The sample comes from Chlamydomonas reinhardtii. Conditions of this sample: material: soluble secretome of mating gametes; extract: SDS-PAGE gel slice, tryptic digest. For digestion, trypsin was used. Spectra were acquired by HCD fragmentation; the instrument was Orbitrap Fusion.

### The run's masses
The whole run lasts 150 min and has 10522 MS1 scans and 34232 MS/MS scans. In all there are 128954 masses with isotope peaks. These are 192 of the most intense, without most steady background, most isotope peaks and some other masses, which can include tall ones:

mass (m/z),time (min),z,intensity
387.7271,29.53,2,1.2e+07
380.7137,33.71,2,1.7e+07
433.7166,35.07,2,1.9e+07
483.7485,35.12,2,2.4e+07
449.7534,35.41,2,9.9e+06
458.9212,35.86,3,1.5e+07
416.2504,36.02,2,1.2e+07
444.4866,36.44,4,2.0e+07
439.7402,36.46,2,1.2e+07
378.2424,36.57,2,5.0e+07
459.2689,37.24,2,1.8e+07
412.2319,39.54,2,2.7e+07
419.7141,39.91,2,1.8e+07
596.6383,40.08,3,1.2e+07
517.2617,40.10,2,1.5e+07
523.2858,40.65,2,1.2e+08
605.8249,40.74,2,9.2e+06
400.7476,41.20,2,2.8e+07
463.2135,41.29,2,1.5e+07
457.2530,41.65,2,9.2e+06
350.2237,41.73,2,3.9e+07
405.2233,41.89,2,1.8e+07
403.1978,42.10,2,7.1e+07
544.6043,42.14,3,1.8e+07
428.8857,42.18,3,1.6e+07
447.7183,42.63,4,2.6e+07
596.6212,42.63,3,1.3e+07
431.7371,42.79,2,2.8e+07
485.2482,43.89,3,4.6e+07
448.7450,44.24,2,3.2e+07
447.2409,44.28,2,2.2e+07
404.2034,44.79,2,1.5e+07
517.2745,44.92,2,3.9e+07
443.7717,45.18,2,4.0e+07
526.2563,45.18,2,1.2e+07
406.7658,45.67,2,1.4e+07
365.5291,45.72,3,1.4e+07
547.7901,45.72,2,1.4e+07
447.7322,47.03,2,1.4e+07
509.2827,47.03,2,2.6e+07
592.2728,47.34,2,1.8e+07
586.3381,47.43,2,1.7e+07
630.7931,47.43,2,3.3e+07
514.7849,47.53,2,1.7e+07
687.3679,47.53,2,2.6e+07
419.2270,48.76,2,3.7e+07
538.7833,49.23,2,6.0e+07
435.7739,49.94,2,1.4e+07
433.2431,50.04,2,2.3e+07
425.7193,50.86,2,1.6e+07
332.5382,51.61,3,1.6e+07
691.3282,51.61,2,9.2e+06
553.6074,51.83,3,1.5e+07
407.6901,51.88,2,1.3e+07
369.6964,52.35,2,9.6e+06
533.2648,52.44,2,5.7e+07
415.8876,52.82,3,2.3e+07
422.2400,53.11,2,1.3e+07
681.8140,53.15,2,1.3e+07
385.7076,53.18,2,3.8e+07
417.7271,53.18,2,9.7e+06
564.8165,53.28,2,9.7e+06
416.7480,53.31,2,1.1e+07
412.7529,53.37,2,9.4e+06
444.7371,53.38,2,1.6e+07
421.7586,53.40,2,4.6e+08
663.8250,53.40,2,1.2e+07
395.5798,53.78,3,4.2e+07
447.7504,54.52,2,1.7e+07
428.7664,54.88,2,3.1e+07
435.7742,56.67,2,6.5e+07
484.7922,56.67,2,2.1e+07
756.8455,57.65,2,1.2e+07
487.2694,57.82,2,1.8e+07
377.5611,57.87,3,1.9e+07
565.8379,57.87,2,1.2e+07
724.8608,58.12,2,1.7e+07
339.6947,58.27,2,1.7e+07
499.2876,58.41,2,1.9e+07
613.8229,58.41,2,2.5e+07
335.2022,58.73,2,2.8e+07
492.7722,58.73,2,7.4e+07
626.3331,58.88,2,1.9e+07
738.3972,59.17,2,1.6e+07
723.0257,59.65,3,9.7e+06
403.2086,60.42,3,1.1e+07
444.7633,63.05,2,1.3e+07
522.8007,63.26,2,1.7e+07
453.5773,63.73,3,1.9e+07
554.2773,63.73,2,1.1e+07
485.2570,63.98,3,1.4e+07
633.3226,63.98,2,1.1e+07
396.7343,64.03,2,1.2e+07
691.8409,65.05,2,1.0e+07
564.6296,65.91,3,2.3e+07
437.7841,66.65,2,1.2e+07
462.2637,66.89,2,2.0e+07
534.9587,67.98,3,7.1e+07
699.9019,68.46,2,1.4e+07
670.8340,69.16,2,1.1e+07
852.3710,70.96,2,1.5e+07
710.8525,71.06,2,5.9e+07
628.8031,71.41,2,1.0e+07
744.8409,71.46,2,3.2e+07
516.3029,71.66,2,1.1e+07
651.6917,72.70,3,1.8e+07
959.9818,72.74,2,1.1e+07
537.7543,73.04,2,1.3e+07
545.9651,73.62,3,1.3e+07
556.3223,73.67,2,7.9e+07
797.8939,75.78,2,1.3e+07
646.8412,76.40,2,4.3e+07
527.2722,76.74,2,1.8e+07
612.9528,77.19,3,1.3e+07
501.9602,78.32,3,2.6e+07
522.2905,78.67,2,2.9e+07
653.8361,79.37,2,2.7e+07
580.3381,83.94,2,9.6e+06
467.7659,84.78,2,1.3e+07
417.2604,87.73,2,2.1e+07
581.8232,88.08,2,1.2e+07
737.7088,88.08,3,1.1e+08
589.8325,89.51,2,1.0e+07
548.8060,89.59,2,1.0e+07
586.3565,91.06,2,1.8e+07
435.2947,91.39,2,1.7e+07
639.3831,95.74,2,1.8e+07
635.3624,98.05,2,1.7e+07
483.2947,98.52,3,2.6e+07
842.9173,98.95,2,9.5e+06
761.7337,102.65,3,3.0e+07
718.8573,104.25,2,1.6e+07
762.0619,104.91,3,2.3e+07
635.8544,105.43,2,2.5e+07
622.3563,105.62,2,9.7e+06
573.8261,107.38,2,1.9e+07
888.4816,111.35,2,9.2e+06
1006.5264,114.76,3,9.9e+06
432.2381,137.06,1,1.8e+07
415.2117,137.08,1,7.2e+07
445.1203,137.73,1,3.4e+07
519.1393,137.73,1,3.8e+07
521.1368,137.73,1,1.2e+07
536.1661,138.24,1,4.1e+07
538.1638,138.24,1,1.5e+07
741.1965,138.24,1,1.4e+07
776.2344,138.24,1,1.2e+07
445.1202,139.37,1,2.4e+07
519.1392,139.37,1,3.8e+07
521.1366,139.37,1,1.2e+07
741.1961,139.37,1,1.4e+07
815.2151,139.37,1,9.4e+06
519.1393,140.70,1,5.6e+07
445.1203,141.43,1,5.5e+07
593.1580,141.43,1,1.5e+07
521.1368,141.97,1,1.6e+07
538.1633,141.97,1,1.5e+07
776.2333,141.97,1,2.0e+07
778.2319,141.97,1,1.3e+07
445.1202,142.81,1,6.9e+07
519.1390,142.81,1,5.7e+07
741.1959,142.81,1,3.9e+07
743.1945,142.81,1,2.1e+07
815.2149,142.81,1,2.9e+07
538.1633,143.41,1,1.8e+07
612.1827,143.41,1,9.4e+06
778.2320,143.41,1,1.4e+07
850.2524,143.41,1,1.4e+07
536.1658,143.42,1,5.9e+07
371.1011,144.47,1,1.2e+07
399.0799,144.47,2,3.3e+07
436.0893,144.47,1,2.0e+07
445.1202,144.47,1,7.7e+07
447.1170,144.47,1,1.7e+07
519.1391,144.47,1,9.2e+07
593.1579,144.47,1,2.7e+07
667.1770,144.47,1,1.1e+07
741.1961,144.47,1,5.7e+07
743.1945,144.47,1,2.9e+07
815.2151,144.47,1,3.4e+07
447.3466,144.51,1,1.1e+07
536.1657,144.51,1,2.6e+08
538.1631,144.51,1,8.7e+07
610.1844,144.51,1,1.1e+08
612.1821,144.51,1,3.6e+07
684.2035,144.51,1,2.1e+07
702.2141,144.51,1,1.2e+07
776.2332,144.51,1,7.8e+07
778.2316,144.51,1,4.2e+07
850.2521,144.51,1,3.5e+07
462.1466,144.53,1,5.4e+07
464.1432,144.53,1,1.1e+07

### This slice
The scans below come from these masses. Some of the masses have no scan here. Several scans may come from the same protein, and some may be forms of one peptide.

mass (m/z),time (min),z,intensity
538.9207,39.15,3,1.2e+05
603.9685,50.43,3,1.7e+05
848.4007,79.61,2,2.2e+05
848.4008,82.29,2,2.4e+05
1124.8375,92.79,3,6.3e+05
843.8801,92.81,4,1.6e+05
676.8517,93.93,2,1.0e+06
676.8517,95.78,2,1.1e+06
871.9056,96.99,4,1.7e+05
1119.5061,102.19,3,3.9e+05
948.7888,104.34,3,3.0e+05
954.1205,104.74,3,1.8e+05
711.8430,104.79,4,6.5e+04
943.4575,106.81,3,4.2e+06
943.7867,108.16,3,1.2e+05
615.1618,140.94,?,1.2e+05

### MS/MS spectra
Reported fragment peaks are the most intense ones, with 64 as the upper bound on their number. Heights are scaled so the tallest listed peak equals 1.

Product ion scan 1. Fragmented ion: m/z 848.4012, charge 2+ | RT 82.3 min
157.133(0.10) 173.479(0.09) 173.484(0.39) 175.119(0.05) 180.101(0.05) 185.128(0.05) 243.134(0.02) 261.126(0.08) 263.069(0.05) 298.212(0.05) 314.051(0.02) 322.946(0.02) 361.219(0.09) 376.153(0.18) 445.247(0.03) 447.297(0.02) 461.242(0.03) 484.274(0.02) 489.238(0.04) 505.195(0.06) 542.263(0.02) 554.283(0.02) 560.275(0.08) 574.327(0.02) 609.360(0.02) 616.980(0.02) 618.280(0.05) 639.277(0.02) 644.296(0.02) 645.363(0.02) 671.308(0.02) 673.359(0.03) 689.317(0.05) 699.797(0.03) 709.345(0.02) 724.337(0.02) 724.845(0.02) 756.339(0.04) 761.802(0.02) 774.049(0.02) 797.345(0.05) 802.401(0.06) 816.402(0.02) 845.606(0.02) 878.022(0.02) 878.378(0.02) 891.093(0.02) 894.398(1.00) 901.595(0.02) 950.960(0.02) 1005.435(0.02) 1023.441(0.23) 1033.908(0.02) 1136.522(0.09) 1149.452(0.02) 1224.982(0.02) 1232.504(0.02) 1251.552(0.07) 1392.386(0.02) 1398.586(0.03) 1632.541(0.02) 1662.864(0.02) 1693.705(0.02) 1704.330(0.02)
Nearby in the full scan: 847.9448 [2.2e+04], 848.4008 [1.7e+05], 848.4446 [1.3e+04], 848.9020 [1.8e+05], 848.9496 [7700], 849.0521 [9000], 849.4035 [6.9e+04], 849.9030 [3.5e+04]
Match: AILM(ox)DLEPGTM(diox)DSVR, 0.90
Source protein: Tubulin beta-1/beta-2 chain (TUBB1, P04690)
Ions assigned:
* 157.13 = a2
* 175.12 = y1
* 185.13 = b2
* 243.13 = internal LE
* 261.13 = internal LM(ox)
* 263.07 = internal M(ox)D
* 298.21 = b3
* 361.22 = y3
* 376.15 = internal LM(ox)D
* 445.25 = b4
* 489.24 = internal ILM(ox)D
* 505.20 = internal M(ox)DLE
* 542.26 = b5-H2O
* 560.28 = b5
* 609.36 = b6-CH4SO
* 639.28 = y5
* 645.36 = a6
* 673.36 = b6
* 699.80 = y12^2
* 724.34 = y13-CH4SO^2
* 724.85 = y13-CH4SO^2 isotope
* 756.34 = y13^2
* 797.35 = y7
* 802.40 = b7
* 816.40 = parent-CH4SO^2
* 894.40 = y8
* 1005.44 = y9-H2O
* 1023.44 = y9
* 1136.52 = y10
* 1251.55 = y11
* 1398.59 = y12

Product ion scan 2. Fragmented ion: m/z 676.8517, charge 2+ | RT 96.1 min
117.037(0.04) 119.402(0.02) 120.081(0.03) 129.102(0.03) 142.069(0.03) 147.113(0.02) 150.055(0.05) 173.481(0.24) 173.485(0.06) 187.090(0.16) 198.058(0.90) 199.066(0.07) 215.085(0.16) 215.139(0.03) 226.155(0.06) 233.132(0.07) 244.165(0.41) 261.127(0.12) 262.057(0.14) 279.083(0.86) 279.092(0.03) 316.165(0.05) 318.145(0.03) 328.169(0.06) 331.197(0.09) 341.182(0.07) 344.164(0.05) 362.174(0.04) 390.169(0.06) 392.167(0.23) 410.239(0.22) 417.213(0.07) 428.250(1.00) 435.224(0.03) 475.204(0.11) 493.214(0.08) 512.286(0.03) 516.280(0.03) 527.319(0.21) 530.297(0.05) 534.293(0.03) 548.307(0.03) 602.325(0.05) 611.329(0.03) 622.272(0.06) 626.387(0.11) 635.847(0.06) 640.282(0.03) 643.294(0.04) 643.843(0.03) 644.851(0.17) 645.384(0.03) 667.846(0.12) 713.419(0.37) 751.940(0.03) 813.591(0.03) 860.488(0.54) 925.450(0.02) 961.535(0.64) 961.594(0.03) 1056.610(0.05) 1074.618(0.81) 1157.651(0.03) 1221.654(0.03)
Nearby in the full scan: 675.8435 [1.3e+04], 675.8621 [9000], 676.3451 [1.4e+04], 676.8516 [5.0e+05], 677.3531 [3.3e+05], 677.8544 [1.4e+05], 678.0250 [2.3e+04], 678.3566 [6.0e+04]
Match: MM(ox)LTFSVVPSPK, 0.99
Source protein: Tubulin beta-1/beta-2 chain (TUBB1, P04690)
Ions assigned:
* 120.08 = immonium F
* 129.10 = y1-H2O
* 147.11 = y1
* 215.09 = b2-CH4SO
* 215.14 = internal LT
* 226.16 = y2-H2O
* 233.13 = internal M(ox)L-CO
* 244.17 = y2
* 261.13 = internal M(ox)L
* 279.08 = b2
* 328.17 = b3-CH4SO
* 331.20 = y3
* 344.16 = internal M(ox)LT-H2O
* 362.17 = internal M(ox)LT
* 392.17 = b3
* 410.24 = y4-H2O
* 428.25 = y4
* 435.22 = internal TFSV
* 475.20 = b4-H2O
* 493.21 = b4
* 527.32 = y5
* 602.33 = y11-H2O^2
* 611.33 = y11^2
* 622.27 = b5-H2O
* 626.39 = y6
* 640.28 = b5
* 644.85 = parent-CH4SO^2
* 667.85 = parent-H2O^2
* 713.42 = y7
* 860.49 = y8
* 925.45 = b8
* 961.54 = y9
* 1056.61 = y10-H2O
* 1074.62 = y10
* 1157.65 = y11-CH4SO
* 1221.65 = y11

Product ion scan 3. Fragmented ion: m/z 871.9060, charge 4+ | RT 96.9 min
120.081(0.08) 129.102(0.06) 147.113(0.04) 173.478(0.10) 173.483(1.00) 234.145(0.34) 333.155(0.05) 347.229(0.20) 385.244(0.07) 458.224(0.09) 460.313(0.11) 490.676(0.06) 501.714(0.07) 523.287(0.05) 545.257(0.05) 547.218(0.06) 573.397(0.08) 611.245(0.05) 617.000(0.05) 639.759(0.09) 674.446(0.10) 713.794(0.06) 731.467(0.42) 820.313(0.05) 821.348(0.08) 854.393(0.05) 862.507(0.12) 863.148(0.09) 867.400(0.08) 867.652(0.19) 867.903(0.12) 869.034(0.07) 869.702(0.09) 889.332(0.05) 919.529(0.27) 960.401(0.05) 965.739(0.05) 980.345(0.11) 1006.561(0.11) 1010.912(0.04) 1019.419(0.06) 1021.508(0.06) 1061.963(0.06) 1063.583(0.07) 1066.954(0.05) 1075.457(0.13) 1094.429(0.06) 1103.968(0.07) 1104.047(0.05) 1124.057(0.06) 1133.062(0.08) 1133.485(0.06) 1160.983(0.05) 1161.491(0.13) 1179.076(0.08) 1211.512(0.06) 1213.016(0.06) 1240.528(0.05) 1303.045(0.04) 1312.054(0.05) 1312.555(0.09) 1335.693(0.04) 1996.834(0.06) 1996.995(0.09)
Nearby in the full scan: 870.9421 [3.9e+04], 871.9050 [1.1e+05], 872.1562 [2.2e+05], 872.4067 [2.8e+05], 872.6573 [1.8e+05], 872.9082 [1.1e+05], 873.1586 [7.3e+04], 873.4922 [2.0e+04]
Match: KEAESC(cam)DC(cam)LQGFQVC(cam)HSLGGGTGSGMGTLLISK, 0.99
Source protein: Tubulin beta-1/beta-2 chain (TUBB1, P04690)
Ions assigned:
* 120.08 = immonium F
* 129.10 = y1-H2O
* 147.11 = y1
* 234.15 = y2
* 333.16 = internal QGF
* 347.23 = y3
* 385.24 = internal GTLL
* 458.22 = b4
* 460.31 = y4
* 490.68 = b8^2
* 523.29 = y11-H2O^2
* 545.26 = b5
* 547.22 = b9^2
* 573.40 = y5
* 611.25 = b10^2
* 639.76 = b11^2
* 674.45 = y6
* 731.47 = y7
* 820.31 = b7
* 862.51 = y8
* 867.40 = parent-H2O^4
* 867.65 = parent-NH3^4
* 867.90 = parent-NH3^4 isotope
* 919.53 = y9
* 980.35 = b8
* 1006.56 = y10
* 1021.51 = y21-H2O^2
* 1063.58 = y11
* 1066.95 = b18-NH3^2
* 1075.46 = b18^2
* 1103.97 = b19^2
* 1104.05 = y22^2
* 1124.06 = y23-NH3^2
* 1160.98 = b21^2
* 1161.49 = b21^2 isotope
* 1211.51 = b22^2
* 1303.05 = b25-H2O^2
* 1312.05 = b25^2
* 1312.56 = b25^2 isotope
* 1335.69 = y15

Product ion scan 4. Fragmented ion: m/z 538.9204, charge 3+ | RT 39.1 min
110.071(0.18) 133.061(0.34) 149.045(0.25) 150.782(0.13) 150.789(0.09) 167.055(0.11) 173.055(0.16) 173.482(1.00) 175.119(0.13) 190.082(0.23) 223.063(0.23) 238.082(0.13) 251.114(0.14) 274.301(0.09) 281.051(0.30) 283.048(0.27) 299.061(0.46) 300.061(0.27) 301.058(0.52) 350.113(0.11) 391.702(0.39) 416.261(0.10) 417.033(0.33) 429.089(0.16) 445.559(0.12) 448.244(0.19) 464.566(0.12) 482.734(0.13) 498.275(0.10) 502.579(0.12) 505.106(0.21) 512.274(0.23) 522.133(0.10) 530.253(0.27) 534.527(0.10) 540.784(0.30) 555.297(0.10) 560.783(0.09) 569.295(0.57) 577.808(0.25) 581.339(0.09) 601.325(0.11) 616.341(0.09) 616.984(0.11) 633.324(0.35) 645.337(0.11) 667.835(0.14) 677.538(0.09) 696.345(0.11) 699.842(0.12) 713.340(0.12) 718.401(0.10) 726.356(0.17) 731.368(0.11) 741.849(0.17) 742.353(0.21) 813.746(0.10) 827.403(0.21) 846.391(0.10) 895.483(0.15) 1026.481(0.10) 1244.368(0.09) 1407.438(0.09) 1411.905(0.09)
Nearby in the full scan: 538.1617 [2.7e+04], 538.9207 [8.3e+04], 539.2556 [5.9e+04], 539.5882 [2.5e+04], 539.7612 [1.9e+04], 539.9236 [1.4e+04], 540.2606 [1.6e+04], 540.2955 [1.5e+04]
Match: M(ox)REIVHIQGGQC(cam)GN, 0.99
Source protein: Tubulin beta-1/beta-2 chain (TUBB1, P04690)
Ions assigned:
* 110.07 = immonium H
* 133.06 = y1
* 173.06 = y2-NH3
* 190.08 = y2
* 350.11 = y3
* 391.70 = b6^2
* 448.24 = b7^2
* 512.27 = b8^2
* 540.78 = b9^2
* 560.78 = b10-NH3^2
* 569.30 = b10^2
* 581.34 = b5-CH4SO
* 633.32 = b11^2
* 645.34 = b5
* 713.34 = b12^2
* 718.40 = b6-CH4SO
* 741.85 = b13^2
* 742.35 = b13^2 isotope
* 895.48 = b7

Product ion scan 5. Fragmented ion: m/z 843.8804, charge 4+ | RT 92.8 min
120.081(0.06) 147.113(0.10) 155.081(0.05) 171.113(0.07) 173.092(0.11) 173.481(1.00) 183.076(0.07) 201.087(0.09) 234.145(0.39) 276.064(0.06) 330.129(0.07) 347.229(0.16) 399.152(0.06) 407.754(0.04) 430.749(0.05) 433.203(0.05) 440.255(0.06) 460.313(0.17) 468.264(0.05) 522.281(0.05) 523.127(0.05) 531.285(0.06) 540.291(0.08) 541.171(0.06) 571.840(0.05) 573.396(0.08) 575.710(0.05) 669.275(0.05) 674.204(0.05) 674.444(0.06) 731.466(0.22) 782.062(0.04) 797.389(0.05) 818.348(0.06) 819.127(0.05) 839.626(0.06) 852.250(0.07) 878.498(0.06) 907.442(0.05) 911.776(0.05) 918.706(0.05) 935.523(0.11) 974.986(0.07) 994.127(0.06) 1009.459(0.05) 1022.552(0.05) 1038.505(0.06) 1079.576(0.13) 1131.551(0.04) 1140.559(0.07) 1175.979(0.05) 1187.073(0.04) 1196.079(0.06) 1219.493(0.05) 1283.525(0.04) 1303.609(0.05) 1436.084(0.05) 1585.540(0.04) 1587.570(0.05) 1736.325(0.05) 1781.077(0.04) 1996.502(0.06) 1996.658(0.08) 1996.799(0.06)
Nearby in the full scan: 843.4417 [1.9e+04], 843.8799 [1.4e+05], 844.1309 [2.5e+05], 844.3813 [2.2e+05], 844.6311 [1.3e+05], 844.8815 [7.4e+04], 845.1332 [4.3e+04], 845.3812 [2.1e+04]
Relative to scan 3, the neutral mass is about 112.10 Da lighter. Recurring here: scan 3's y1, y2, y3, y4, y5, y6 and y7.
Match: EAESC(cam)DC(cam)LQGFQVC(cam)HSLGGGTGSGM(ox)GTLLISK, 0.99
Source protein: Tubulin beta-1/beta-2 chain (TUBB1, P04690)
Ions assigned:
* 120.08 = immonium F
* 147.11 = y1
* 171.11 = internal LG
* 173.09 = a2
* 183.08 = b2-H2O
* 201.09 = b2
* 234.15 = y2
* 276.06 = internal C(cam)D
* 330.13 = b3
* 347.23 = y3
* 399.15 = b4-H2O
* 430.75 = y8-H2O^2
* 460.31 = y4
* 468.26 = y9^2
* 523.13 = internal SC(cam)DC(cam)
* 531.29 = y11-H2O^2
* 540.29 = y11^2
* 573.40 = y5
* 674.20 = b6-H2O
* 674.44 = y6
* 731.47 = y7
* 839.63 = parent-NH3^4
* 852.25 = b7
* 878.50 = y8
* 935.52 = y9
* 1022.55 = y10
* 1038.51 = y21^2
* 1079.58 = y11
* 1131.55 = y23-H2O^2
* 1140.56 = y23^2
* 1175.98 = b22^2
* 1196.08 = y24-NH3^2
* 1219.49 = b23^2

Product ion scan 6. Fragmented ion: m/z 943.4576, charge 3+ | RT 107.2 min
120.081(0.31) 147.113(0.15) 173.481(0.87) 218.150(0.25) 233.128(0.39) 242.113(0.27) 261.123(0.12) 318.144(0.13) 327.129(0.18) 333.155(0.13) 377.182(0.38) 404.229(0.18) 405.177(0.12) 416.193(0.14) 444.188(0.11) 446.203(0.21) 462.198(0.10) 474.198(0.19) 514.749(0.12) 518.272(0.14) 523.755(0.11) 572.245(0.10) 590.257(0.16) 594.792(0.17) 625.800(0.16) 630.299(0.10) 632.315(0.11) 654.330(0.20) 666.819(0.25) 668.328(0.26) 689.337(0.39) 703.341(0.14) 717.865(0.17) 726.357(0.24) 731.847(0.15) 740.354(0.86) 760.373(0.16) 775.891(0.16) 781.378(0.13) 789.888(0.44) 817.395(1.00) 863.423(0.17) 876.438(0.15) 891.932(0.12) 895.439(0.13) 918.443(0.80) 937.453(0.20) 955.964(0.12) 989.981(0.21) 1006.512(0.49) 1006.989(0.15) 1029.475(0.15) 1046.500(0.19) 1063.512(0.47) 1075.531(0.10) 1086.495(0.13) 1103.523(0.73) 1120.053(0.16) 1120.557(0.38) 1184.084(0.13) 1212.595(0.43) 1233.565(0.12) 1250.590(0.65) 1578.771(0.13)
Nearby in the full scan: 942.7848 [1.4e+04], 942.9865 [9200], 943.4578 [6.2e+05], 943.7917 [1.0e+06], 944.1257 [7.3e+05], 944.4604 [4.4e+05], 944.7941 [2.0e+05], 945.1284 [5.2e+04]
Match: SGPYGQIFRPDNFVFGQTGAGNNWAK, 0.99
Source protein: Tubulin beta-1/beta-2 chain (TUBB1, P04690)
Ions assigned:
* 120.08 = immonium F
* 147.11 = y1
* 218.15 = y2
* 233.13 = internal PY-CO
* 242.11 = b3
* 261.12 = internal PY
* 318.14 = internal GPY
* 327.13 = internal PDN
* 333.16 = internal FGQ
* 377.18 = a4
* 404.23 = y3
* 405.18 = b4
* 444.19 = b5-H2O
* 446.20 = internal PYGQ
* 462.20 = b5
* 474.20 = internal PDNF
* 514.75 = y10-H2O^2
* 518.27 = y4
* 523.76 = y10^2
* 572.25 = b6-H2O
* 590.26 = b6
* 625.80 = y12^2
* 632.32 = y5
* 666.82 = b12^2
* 689.34 = y6
* 703.34 = b7
* 731.85 = b13-NH3^2
* 740.35 = b13^2
* 760.37 = y7
* 781.38 = b14-NH3^2
* 789.89 = b14^2
* 817.40 = y8
* 863.42 = b15^2
* 891.93 = b16^2
* 895.44 = y24^3
* 918.44 = y9
* 937.45 = parent-H2O^3
* 955.96 = b17^2
* 989.98 = y18^2
* 1006.51 = b9
* 1029.48 = y10-NH3
* 1046.50 = y10
* 1063.51 = y19^2
* 1086.50 = y11-NH3
* 1103.52 = y11
* 1120.05 = y20^2
* 1120.56 = y20^2 isotope
* 1184.08 = y21^2
* 1212.60 = y22^2
* 1233.57 = y12-NH3
* 1250.59 = y12
* 1578.77 = b14

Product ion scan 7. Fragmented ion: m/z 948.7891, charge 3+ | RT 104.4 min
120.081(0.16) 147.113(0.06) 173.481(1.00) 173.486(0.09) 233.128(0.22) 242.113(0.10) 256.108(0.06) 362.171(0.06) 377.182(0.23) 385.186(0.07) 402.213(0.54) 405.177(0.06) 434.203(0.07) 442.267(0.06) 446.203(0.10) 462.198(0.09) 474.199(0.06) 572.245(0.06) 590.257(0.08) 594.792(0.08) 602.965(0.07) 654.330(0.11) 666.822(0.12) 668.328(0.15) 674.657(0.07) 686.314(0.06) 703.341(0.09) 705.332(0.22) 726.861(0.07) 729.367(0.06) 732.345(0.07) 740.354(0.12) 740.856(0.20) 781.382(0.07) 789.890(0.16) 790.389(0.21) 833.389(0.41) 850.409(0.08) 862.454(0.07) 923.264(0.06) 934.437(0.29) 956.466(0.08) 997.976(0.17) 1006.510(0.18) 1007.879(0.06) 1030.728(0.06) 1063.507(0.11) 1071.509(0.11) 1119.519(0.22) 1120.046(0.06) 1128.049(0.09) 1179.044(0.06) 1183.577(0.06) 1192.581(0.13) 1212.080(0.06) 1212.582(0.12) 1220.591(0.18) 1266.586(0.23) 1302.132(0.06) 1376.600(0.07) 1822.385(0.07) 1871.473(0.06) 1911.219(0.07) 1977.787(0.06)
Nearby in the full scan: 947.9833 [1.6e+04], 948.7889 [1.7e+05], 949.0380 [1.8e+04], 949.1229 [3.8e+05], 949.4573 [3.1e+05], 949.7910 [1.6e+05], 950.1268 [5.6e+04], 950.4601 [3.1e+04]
Compared with scan 6, this peptide measures about 15.99 Da heavier. The peaks in common include that scan's b5, b6, b7, b9, b12^2, b13^2, b14^2 and y1. Shifted by that mass: scan 6's y6 to 705.33, y8 to 833.39, y9 to 934.44, y11 to 1119.52, y12 to 1266.59.
Match: SGPYGQIFRPDNFVFGQTGAGNNW(ox)AK, 0.70
Source protein: Tubulin beta-1/beta-2 chain (TUBB1, P04690), if the peptide is right
Ions assigned:
* 120.08 = immonium F
* 147.11 = y1
* 242.11 = b3
* 377.18 = a4
* 402.21 = y3-H2O
* 405.18 = b4
* 434.20 = a5
* 446.20 = internal PYGQ
* 462.20 = b5
* 474.20 = internal PDNF
* 572.25 = b6-H2O
* 590.26 = b6
* 666.82 = b12^2
* 686.31 = b7-NH3
* 703.34 = b7
* 705.33 = y6
* 740.35 = b13^2
* 740.86 = b13^2 isotope
* 781.38 = b14-NH3^2
* 789.89 = b14^2
* 790.39 = b14^2 isotope
* 833.39 = y8
* 850.41 = b8
* 934.44 = y9
* 997.98 = y18^2
* 1006.51 = b9
* 1071.51 = y19^2
* 1119.52 = y11
* 1128.05 = y20^2
* 1183.58 = y21-NH3^2
* 1212.08 = y22-NH3^2
* 1212.58 = y22-NH3^2 isotope
* 1220.59 = y22^2
* 1266.59 = y12
* 1302.13 = y23^2

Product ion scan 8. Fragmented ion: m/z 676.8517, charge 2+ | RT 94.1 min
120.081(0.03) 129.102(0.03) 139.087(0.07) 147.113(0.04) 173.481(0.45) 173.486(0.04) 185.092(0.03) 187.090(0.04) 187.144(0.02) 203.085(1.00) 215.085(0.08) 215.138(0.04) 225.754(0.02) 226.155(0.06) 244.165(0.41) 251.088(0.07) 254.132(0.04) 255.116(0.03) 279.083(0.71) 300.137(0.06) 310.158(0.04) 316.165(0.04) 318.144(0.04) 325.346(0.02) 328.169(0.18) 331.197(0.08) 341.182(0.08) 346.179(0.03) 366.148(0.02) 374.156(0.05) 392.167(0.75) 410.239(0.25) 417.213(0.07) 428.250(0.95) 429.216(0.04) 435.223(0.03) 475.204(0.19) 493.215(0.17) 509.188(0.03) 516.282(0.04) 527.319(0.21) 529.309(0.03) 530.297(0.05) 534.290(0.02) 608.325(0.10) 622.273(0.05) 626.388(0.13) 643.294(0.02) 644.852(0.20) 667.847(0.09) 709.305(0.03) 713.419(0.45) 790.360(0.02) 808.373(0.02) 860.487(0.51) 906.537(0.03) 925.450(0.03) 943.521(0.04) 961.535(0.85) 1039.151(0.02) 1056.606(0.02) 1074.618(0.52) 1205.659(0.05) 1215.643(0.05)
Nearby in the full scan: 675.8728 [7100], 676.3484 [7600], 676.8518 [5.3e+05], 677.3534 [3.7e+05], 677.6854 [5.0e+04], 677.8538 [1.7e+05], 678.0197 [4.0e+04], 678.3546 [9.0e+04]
Same precursor as scan 2, but 2 min earlier. A modification may sit on another residue here, which would move the fragments between the two sites. Recurring here: scan 2's y3, y4, y5, y6, y7, y8, y9 and y10.
Match: M(ox)MLTFSVVPSPK, 0.95
Source protein: Tubulin beta-1/beta-2 chain (TUBB1, P04690)
Ions assigned:
* 120.08 = immonium F
* 129.10 = y1-H2O
* 147.11 = y1
* 185.09 = internal PS
* 187.14 = internal LT-CO
* 215.09 = b2-CH4SO
* 215.14 = internal LT
* 226.16 = y2-H2O
* 244.17 = y2
* 251.09 = a2
* 279.08 = b2
* 328.17 = b3-CH4SO
* 331.20 = y3
* 346.18 = internal MLT
* 374.16 = b3-H2O
* 392.17 = b3
* 410.24 = y4-H2O
* 428.25 = y4
* 429.22 = b4-CH4SO
* 435.22 = internal TFSV
* 475.20 = b4-H2O
* 493.22 = b4
* 527.32 = y5
* 622.27 = b5-H2O
* 626.39 = y6
* 644.85 = parent-CH4SO^2
* 667.85 = parent-H2O^2
* 709.31 = b6-H2O
* 713.42 = y7
* 808.37 = b7-H2O
* 860.49 = y8
* 925.45 = b8
* 943.52 = y9-H2O
* 961.54 = y9
* 1056.61 = y10-H2O
* 1074.62 = y10
* 1205.66 = y11

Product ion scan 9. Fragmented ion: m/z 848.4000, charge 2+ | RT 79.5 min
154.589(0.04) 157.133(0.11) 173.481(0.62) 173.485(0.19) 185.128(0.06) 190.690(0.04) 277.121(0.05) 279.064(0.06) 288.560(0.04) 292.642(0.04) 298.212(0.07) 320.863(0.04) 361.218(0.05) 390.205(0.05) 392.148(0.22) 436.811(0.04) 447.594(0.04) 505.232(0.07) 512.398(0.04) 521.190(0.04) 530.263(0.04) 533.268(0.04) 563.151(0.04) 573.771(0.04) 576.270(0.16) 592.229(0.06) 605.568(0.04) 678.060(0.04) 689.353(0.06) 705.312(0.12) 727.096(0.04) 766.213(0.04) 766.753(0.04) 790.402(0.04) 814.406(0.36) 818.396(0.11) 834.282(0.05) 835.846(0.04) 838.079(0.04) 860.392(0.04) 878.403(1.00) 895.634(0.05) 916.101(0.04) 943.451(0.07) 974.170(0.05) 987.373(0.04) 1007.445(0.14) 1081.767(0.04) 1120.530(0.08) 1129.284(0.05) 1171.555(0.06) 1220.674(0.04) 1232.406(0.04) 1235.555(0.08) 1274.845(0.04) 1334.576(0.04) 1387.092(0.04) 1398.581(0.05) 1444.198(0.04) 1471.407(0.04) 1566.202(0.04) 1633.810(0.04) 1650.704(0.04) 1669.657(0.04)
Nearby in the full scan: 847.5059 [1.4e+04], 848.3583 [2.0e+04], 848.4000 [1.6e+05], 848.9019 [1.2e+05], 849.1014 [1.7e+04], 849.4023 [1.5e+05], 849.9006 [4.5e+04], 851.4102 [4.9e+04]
The same precursor as scan 1, but 3 min earlier. A modification may sit on another residue here, which would move the fragments between the two sites. The peaks in common include that scan's b2, b3, y3 and y12.
Match: AILM(diox)DLEPGTM(ox)DSVR, 0.80; else AILM(diox)DLEP(ox)GTMDSVR, 0.10
Positional isomers that this scan does not fully resolve.
Source protein: Tubulin beta-1/beta-2 chain (TUBB1, P04690)
Ions assigned, taking the likeliest candidate:
* 157.13 = a2
* 185.13 = b2
* 298.21 = b3
* 361.22 = y3
* 390.21 = internal ILM(diox)
* 392.15 = internal LM(diox)D
* 505.23 = internal ILM(diox)D
* 521.19 = internal M(diox)DLE
* 576.27 = b5
* 689.35 = b6
* 790.40 = a7
* 814.41 = y8-CH4SO
* 818.40 = b7
* 860.39 = y8-H2O
* 878.40 = y8
* 943.45 = y9-CH4SO
* 1007.45 = y9
* 1120.53 = y10
* 1171.56 = y11-CH4SO
* 1235.56 = y11
* 1398.58 = y12

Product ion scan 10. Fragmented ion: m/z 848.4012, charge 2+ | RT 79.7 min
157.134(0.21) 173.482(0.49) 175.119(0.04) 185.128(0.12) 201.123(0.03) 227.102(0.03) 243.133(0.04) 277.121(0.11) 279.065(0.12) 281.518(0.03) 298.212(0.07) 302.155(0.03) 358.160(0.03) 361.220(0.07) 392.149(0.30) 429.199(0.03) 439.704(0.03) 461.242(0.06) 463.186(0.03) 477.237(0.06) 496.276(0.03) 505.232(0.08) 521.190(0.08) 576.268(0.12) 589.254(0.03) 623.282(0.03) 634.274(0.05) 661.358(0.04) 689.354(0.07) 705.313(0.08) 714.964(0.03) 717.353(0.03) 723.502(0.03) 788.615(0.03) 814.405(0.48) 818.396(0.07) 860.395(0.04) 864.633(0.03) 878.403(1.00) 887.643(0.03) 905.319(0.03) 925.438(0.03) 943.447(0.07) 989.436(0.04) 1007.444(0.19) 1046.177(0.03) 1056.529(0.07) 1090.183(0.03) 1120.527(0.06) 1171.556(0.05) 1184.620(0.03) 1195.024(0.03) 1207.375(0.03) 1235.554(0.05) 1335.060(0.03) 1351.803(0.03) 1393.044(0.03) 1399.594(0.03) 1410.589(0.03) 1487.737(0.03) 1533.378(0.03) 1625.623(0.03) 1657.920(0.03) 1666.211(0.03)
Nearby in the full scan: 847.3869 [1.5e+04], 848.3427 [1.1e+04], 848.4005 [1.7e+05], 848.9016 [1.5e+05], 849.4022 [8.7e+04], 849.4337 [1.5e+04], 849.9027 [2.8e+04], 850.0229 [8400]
The same precursor as scan 1, but 3 min earlier. A modification may sit on another residue here, which would move the fragments between the two sites. Recurring here: scan 1's b2, b3, y1 and y3.
Match: AILM(diox)DLEPGTM(ox)DSVR, 0.90
Source protein: Tubulin beta-1/beta-2 chain (TUBB1, P04690)
Ions assigned:
* 157.13 = a2
* 175.12 = y1
* 185.13 = b2
* 227.10 = internal EP
* 243.13 = internal LE
* 277.12 = internal LM(diox)
* 279.07 = internal M(diox)D
* 298.21 = b3
* 358.16 = internal DLE
* 361.22 = y3
* 392.15 = internal LM(diox)D
* 439.70 = y8^2
* 461.24 = b4
* 505.23 = internal ILM(diox)D
* 521.19 = internal M(diox)DLE
* 576.27 = b5
* 623.28 = y5
* 661.36 = a6
* 689.35 = b6
* 717.35 = y7-CH4SO
* 814.41 = y8-CH4SO
* 818.40 = b7
* 860.40 = y8-H2O
* 878.40 = y8
* 943.45 = y9-CH4SO
* 989.44 = y9-H2O
* 1007.44 = y9
* 1056.53 = y10-CH4SO
* 1120.53 = y10
* 1171.56 = y11-CH4SO
* 1235.55 = y11

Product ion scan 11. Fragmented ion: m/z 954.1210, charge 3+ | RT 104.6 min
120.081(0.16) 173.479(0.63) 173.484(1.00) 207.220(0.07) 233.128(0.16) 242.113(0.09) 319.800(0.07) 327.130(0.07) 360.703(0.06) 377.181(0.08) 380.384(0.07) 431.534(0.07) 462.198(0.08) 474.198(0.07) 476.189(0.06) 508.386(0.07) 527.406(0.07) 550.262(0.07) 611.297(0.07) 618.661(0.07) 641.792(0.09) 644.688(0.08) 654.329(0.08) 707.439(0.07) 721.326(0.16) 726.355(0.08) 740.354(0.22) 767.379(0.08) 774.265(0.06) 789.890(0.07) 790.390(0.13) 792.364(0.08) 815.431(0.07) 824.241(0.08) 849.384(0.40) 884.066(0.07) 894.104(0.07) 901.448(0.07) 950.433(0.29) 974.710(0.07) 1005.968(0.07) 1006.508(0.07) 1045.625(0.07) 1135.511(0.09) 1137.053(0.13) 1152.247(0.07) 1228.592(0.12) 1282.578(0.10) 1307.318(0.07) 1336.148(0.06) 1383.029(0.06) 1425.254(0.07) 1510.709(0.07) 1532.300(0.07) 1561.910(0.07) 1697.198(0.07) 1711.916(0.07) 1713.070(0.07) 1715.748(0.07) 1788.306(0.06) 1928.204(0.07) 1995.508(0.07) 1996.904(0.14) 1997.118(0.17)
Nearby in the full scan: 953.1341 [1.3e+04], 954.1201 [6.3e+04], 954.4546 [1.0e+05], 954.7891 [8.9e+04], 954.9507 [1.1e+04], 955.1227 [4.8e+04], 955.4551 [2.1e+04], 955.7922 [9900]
Compared with scan 6, the neutral mass is about 31.99 Da heavier. The peaks in common include that scan's b3, b5, b9, b13^2 and b14^2. Moved by the same mass: that scan's y4 to 550.26, y6 to 721.33, y7 to 792.36, y8 to 849.38, y9 to 950.43.
Match: SGPYGQIFRPDNFVFGQTGAGNNW(diox)AK, 0.85
Source protein: Tubulin beta-1/beta-2 chain (TUBB1, P04690)
Ions assigned:
* 120.08 = immonium F
* 242.11 = b3
* 327.13 = internal PDN
* 462.20 = b5
* 474.20 = internal PDNF
* 550.26 = y4
* 641.79 = y12^2
* 721.33 = y6
* 740.35 = b13^2
* 789.89 = b14^2
* 790.39 = b14^2 isotope
* 792.36 = y7
* 849.38 = y8
* 950.43 = y9
* 1005.97 = y18^2
* 1006.51 = b9
* 1135.51 = y11
* 1228.59 = y22^2
* 1282.58 = y12
* 1510.71 = y14-H2O

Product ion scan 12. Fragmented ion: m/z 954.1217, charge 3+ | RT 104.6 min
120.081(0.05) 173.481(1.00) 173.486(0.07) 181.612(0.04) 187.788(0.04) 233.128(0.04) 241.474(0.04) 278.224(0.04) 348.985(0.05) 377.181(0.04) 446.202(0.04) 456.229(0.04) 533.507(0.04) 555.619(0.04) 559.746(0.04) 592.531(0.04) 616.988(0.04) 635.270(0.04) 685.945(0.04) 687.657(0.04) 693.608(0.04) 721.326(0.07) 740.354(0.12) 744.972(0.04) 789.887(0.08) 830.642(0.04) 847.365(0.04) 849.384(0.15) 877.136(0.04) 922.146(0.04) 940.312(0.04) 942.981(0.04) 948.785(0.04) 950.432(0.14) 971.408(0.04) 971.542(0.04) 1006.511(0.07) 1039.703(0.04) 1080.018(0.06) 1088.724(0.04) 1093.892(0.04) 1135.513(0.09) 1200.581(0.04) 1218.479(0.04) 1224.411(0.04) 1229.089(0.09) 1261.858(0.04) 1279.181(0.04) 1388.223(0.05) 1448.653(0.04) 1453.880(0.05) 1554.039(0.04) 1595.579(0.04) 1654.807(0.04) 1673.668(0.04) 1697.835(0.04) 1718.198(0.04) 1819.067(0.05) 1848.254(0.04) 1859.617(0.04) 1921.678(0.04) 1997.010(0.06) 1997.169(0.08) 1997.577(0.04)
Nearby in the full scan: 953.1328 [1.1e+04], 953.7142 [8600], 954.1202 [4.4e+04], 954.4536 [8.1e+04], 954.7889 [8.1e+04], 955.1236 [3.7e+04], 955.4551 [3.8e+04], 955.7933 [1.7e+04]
Match: SGPYGQIFRPDNFVFGQTGAGNNW(diox)AK, 0.35
Source protein: Tubulin beta-1/beta-2 chain (TUBB1, P04690), if the peptide is right
Ions assigned:
* 120.08 = immonium F
* 446.20 = internal PYGQ
* 559.75 = y11-NH3^2
* 721.33 = y6
* 740.35 = b13^2
* 789.89 = b14^2
* 849.38 = y8
* 950.43 = y9
* 1006.51 = b9
* 1135.51 = y11
* 1200.58 = b11-H2O

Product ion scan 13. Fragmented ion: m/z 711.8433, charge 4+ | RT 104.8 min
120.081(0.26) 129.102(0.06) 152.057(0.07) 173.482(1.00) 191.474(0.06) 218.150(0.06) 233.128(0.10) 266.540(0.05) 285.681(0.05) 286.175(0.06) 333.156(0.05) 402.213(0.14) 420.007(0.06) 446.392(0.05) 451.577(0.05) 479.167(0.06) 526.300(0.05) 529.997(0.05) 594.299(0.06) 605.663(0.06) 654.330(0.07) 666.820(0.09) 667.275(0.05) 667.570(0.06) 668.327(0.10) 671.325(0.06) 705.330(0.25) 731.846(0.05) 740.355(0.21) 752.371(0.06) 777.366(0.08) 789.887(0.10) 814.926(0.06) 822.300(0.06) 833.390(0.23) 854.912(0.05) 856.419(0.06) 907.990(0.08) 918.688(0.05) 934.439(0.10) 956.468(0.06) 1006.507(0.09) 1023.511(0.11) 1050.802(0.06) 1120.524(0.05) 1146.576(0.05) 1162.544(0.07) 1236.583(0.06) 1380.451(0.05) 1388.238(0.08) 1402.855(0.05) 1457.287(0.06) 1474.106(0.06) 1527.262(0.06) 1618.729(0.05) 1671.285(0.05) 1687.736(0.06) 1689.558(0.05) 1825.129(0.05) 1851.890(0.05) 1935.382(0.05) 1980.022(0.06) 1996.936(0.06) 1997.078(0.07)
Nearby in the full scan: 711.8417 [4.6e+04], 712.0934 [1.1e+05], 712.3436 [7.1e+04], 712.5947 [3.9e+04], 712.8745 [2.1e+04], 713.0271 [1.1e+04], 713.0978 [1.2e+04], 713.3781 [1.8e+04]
Match: SGPYGQIFRPDNFVFGQTGAGNNW(ox)AK, 0.40
Source protein: Tubulin beta-1/beta-2 chain (TUBB1, P04690), if the peptide is right
Ions assigned:
* 120.08 = immonium F
* 129.10 = y1-H2O
* 218.15 = y2
* 333.16 = internal FGQ
* 402.21 = y3-H2O
* 666.82 = b12^2
* 705.33 = y6
* 731.85 = b13-NH3^2
* 740.36 = b13^2
* 752.37 = y20^3
* 789.89 = b14^2
* 833.39 = y8
* 854.91 = b15-NH3^2
* 934.44 = y9
* 1006.51 = b9

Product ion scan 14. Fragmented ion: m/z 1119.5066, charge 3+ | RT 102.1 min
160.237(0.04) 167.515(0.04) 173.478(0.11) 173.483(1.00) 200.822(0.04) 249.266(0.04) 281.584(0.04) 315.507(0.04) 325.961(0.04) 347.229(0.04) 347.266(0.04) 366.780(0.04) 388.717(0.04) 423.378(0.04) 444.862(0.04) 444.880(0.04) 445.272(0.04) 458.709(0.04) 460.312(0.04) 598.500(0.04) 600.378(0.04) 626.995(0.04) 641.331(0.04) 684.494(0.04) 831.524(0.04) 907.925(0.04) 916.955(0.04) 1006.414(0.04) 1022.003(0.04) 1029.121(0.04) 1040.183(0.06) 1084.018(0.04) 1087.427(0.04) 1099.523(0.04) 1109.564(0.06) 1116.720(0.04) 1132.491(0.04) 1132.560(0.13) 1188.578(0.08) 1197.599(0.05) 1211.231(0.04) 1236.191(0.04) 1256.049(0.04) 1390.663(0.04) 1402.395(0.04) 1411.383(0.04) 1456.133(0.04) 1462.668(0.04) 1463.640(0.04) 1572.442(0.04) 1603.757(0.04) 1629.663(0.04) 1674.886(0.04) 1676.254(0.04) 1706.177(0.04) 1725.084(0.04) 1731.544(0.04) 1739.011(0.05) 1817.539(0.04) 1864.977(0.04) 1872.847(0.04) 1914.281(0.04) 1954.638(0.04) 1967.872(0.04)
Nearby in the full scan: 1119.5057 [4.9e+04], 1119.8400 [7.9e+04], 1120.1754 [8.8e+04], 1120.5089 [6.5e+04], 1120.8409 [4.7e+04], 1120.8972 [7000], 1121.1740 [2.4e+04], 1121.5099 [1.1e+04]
Against scan 5, this peptide measures about 15.99 Da lighter. Shared peaks include that scan's y3 and y4. Shifted by that mass, divided by the ion's charge: scan 5's y23^2 to 1132.56.
Match: EAESC(cam)DC(cam)LQGFQVC(cam)HSLGGGTGSGMGTLLISK, 0.60
Source protein: Tubulin beta-1/beta-2 chain (TUBB1, P04690), if the peptide is right
Ions assigned:
* 347.23 = y3
* 460.31 = y4
* 916.96 = y19^2
* 1022.00 = y21-NH3^2
* 1132.56 = y23^2
* 1390.66 = y27^2

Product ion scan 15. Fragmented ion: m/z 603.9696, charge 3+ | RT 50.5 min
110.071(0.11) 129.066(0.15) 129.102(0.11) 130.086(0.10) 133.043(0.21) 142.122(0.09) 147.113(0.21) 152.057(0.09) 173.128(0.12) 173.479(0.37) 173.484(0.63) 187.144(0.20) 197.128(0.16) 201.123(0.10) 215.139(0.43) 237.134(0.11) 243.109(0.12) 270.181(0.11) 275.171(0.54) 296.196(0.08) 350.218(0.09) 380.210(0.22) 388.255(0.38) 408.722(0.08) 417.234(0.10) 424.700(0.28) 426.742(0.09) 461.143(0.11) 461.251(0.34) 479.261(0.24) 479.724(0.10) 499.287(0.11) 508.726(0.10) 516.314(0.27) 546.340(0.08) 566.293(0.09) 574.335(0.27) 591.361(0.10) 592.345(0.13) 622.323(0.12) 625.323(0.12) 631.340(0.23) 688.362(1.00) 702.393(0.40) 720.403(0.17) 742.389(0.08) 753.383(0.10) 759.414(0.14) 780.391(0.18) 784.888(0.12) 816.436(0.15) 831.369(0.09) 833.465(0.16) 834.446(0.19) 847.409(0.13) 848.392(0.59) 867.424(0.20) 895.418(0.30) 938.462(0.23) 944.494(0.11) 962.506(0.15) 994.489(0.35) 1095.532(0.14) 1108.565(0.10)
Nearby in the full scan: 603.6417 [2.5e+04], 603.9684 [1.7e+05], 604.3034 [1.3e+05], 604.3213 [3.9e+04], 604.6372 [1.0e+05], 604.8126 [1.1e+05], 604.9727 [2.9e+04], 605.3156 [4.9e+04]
Match: EIVHIQGGQC(cam)GN(deam)QIGAK, 0.98
Source protein: Tubulin beta-1/beta-2 chain (TUBB1, P04690)
Ions assigned:
* 110.07 = immonium H
* 129.07 = internal GA
* 129.10 = y1-H2O
* 130.09 = y1-NH3
* 133.04 = immonium C(cam)
* 147.11 = y1
* 201.12 = y2-NH3
* 215.14 = a2
* 237.13 = internal VH
* 243.11 = internal QGG
* 275.17 = y3
* 350.22 = internal IVH
* 380.21 = b7-H2O^2
* 388.26 = y4
* 408.72 = b8-H2O^2
* 424.70 = y8^2
* 461.14 = internal QC(cam)GN(deam)
* 461.25 = b4-H2O
* 479.26 = b4
* 499.29 = y5-NH3
* 508.73 = y10-NH3^2
* 516.31 = y5
* 574.34 = b5-H2O
* 592.35 = b5
* 631.34 = y6
* 688.36 = y7
* 702.39 = b6-H2O
* 720.40 = b6
* 759.41 = b7-H2O
* 816.44 = b8-H2O
* 831.37 = y8-NH3
* 834.45 = b8
* 848.39 = y8
* 944.49 = b9-H2O
* 962.51 = b9

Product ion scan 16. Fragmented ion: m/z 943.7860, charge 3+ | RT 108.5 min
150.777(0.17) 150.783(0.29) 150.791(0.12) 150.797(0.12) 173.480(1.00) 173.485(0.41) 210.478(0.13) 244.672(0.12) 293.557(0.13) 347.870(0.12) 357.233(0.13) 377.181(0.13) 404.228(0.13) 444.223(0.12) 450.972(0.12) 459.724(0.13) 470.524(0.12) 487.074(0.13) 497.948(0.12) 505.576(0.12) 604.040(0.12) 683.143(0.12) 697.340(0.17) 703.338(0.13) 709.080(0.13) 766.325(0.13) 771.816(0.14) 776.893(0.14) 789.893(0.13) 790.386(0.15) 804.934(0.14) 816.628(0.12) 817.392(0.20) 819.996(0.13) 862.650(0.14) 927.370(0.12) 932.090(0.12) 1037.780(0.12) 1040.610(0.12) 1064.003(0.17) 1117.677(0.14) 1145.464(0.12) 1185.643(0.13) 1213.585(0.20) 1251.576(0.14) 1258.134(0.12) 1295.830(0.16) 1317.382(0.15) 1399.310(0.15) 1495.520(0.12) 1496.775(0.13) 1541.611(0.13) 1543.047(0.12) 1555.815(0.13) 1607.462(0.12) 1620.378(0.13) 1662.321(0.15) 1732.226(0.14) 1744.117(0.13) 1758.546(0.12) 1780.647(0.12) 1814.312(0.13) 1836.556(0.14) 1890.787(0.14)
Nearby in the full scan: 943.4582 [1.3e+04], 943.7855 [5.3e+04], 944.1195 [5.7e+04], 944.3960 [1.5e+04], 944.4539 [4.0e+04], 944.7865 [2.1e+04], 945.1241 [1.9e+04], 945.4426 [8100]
Match: SGPYGQIFRPDNFVFGQ(deam)TGAGNNWAK, 0.40; else SGPYGQIFRPDNFVFGQTGAGNN(deam)WAK, 0.05; else SGPYGQIFRPDN(deam)FVFGQTGAGNNWAK, 0.05
Positional isomers that this scan does not fully resolve.
Source protein: Tubulin beta-1/beta-2 chain (TUBB1, P04690), if the peptide is right
Ions assigned, taking the likeliest candidate:
* 404.23 = y3
* 459.72 = y9^2
* 703.34 = b7
* 789.89 = b14^2
* 817.39 = y8
* 1064.00 = y19^2
* 1251.58 = y12

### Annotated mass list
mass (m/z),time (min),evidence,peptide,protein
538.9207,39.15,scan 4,M(ox)REIVHIQGGQC(cam)GN,TUBB1
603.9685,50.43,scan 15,EIVHIQGGQC(cam)GN(deam)QIGAK,TUBB1
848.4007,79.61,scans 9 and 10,AILM(diox)DLEPGTM(ox)DSVR,TUBB1
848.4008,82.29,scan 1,AILM(ox)DLEPGTM(diox)DSVR,TUBB1
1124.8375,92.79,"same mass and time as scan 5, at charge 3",EAESC(cam)DC(cam)LQGFQVC(cam)HSLGGGTGSGM(ox)GTLLISK,TUBB1
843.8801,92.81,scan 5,EAESC(cam)DC(cam)LQGFQVC(cam)HSLGGGTGSGM(ox)GTLLISK,TUBB1
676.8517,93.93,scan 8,M(ox)MLTFSVVPSPK,TUBB1
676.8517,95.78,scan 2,MM(ox)LTFSVVPSPK,TUBB1
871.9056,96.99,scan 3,KEAESC(cam)DC(cam)LQGFQVC(cam)HSLGGGTGSGMGTLLISK,TUBB1
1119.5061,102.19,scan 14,EAESC(cam)DC(cam)LQGFQVC(cam)HSLGGGTGSGMGTLLISK (uncertain),"TUBB1, if the peptide is right"
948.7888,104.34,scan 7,SGPYGQIFRPDNFVFGQTGAGNNW(ox)AK (uncertain),"TUBB1, if the peptide is right"
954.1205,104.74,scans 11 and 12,SGPYGQIFRPDNFVFGQTGAGNNW(diox)AK,TUBB1
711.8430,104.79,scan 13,SGPYGQIFRPDNFVFGQTGAGNNW(ox)AK (only a guess),"TUBB1, if the peptide is right"
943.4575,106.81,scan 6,SGPYGQIFRPDNFVFGQTGAGNNWAK,TUBB1
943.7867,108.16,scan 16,SGPYGQIFRPDNFVFGQ(deam)TGAGNNWAK (only a guess),"TUBB1, if the peptide is right"
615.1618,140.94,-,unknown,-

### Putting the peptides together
- Scans 1, 2, 3, 4, 5, 6, 8, 9, 10, 11 and 15: 7 peptides of Tubulin beta-1/beta-2 chain (TUBB1, P04690). These scans cover residues 1-19, 63-103, 122-154 and 163-174 of its 443 residues. Scans 7, 12, 13, 14 and 16 may belong here too.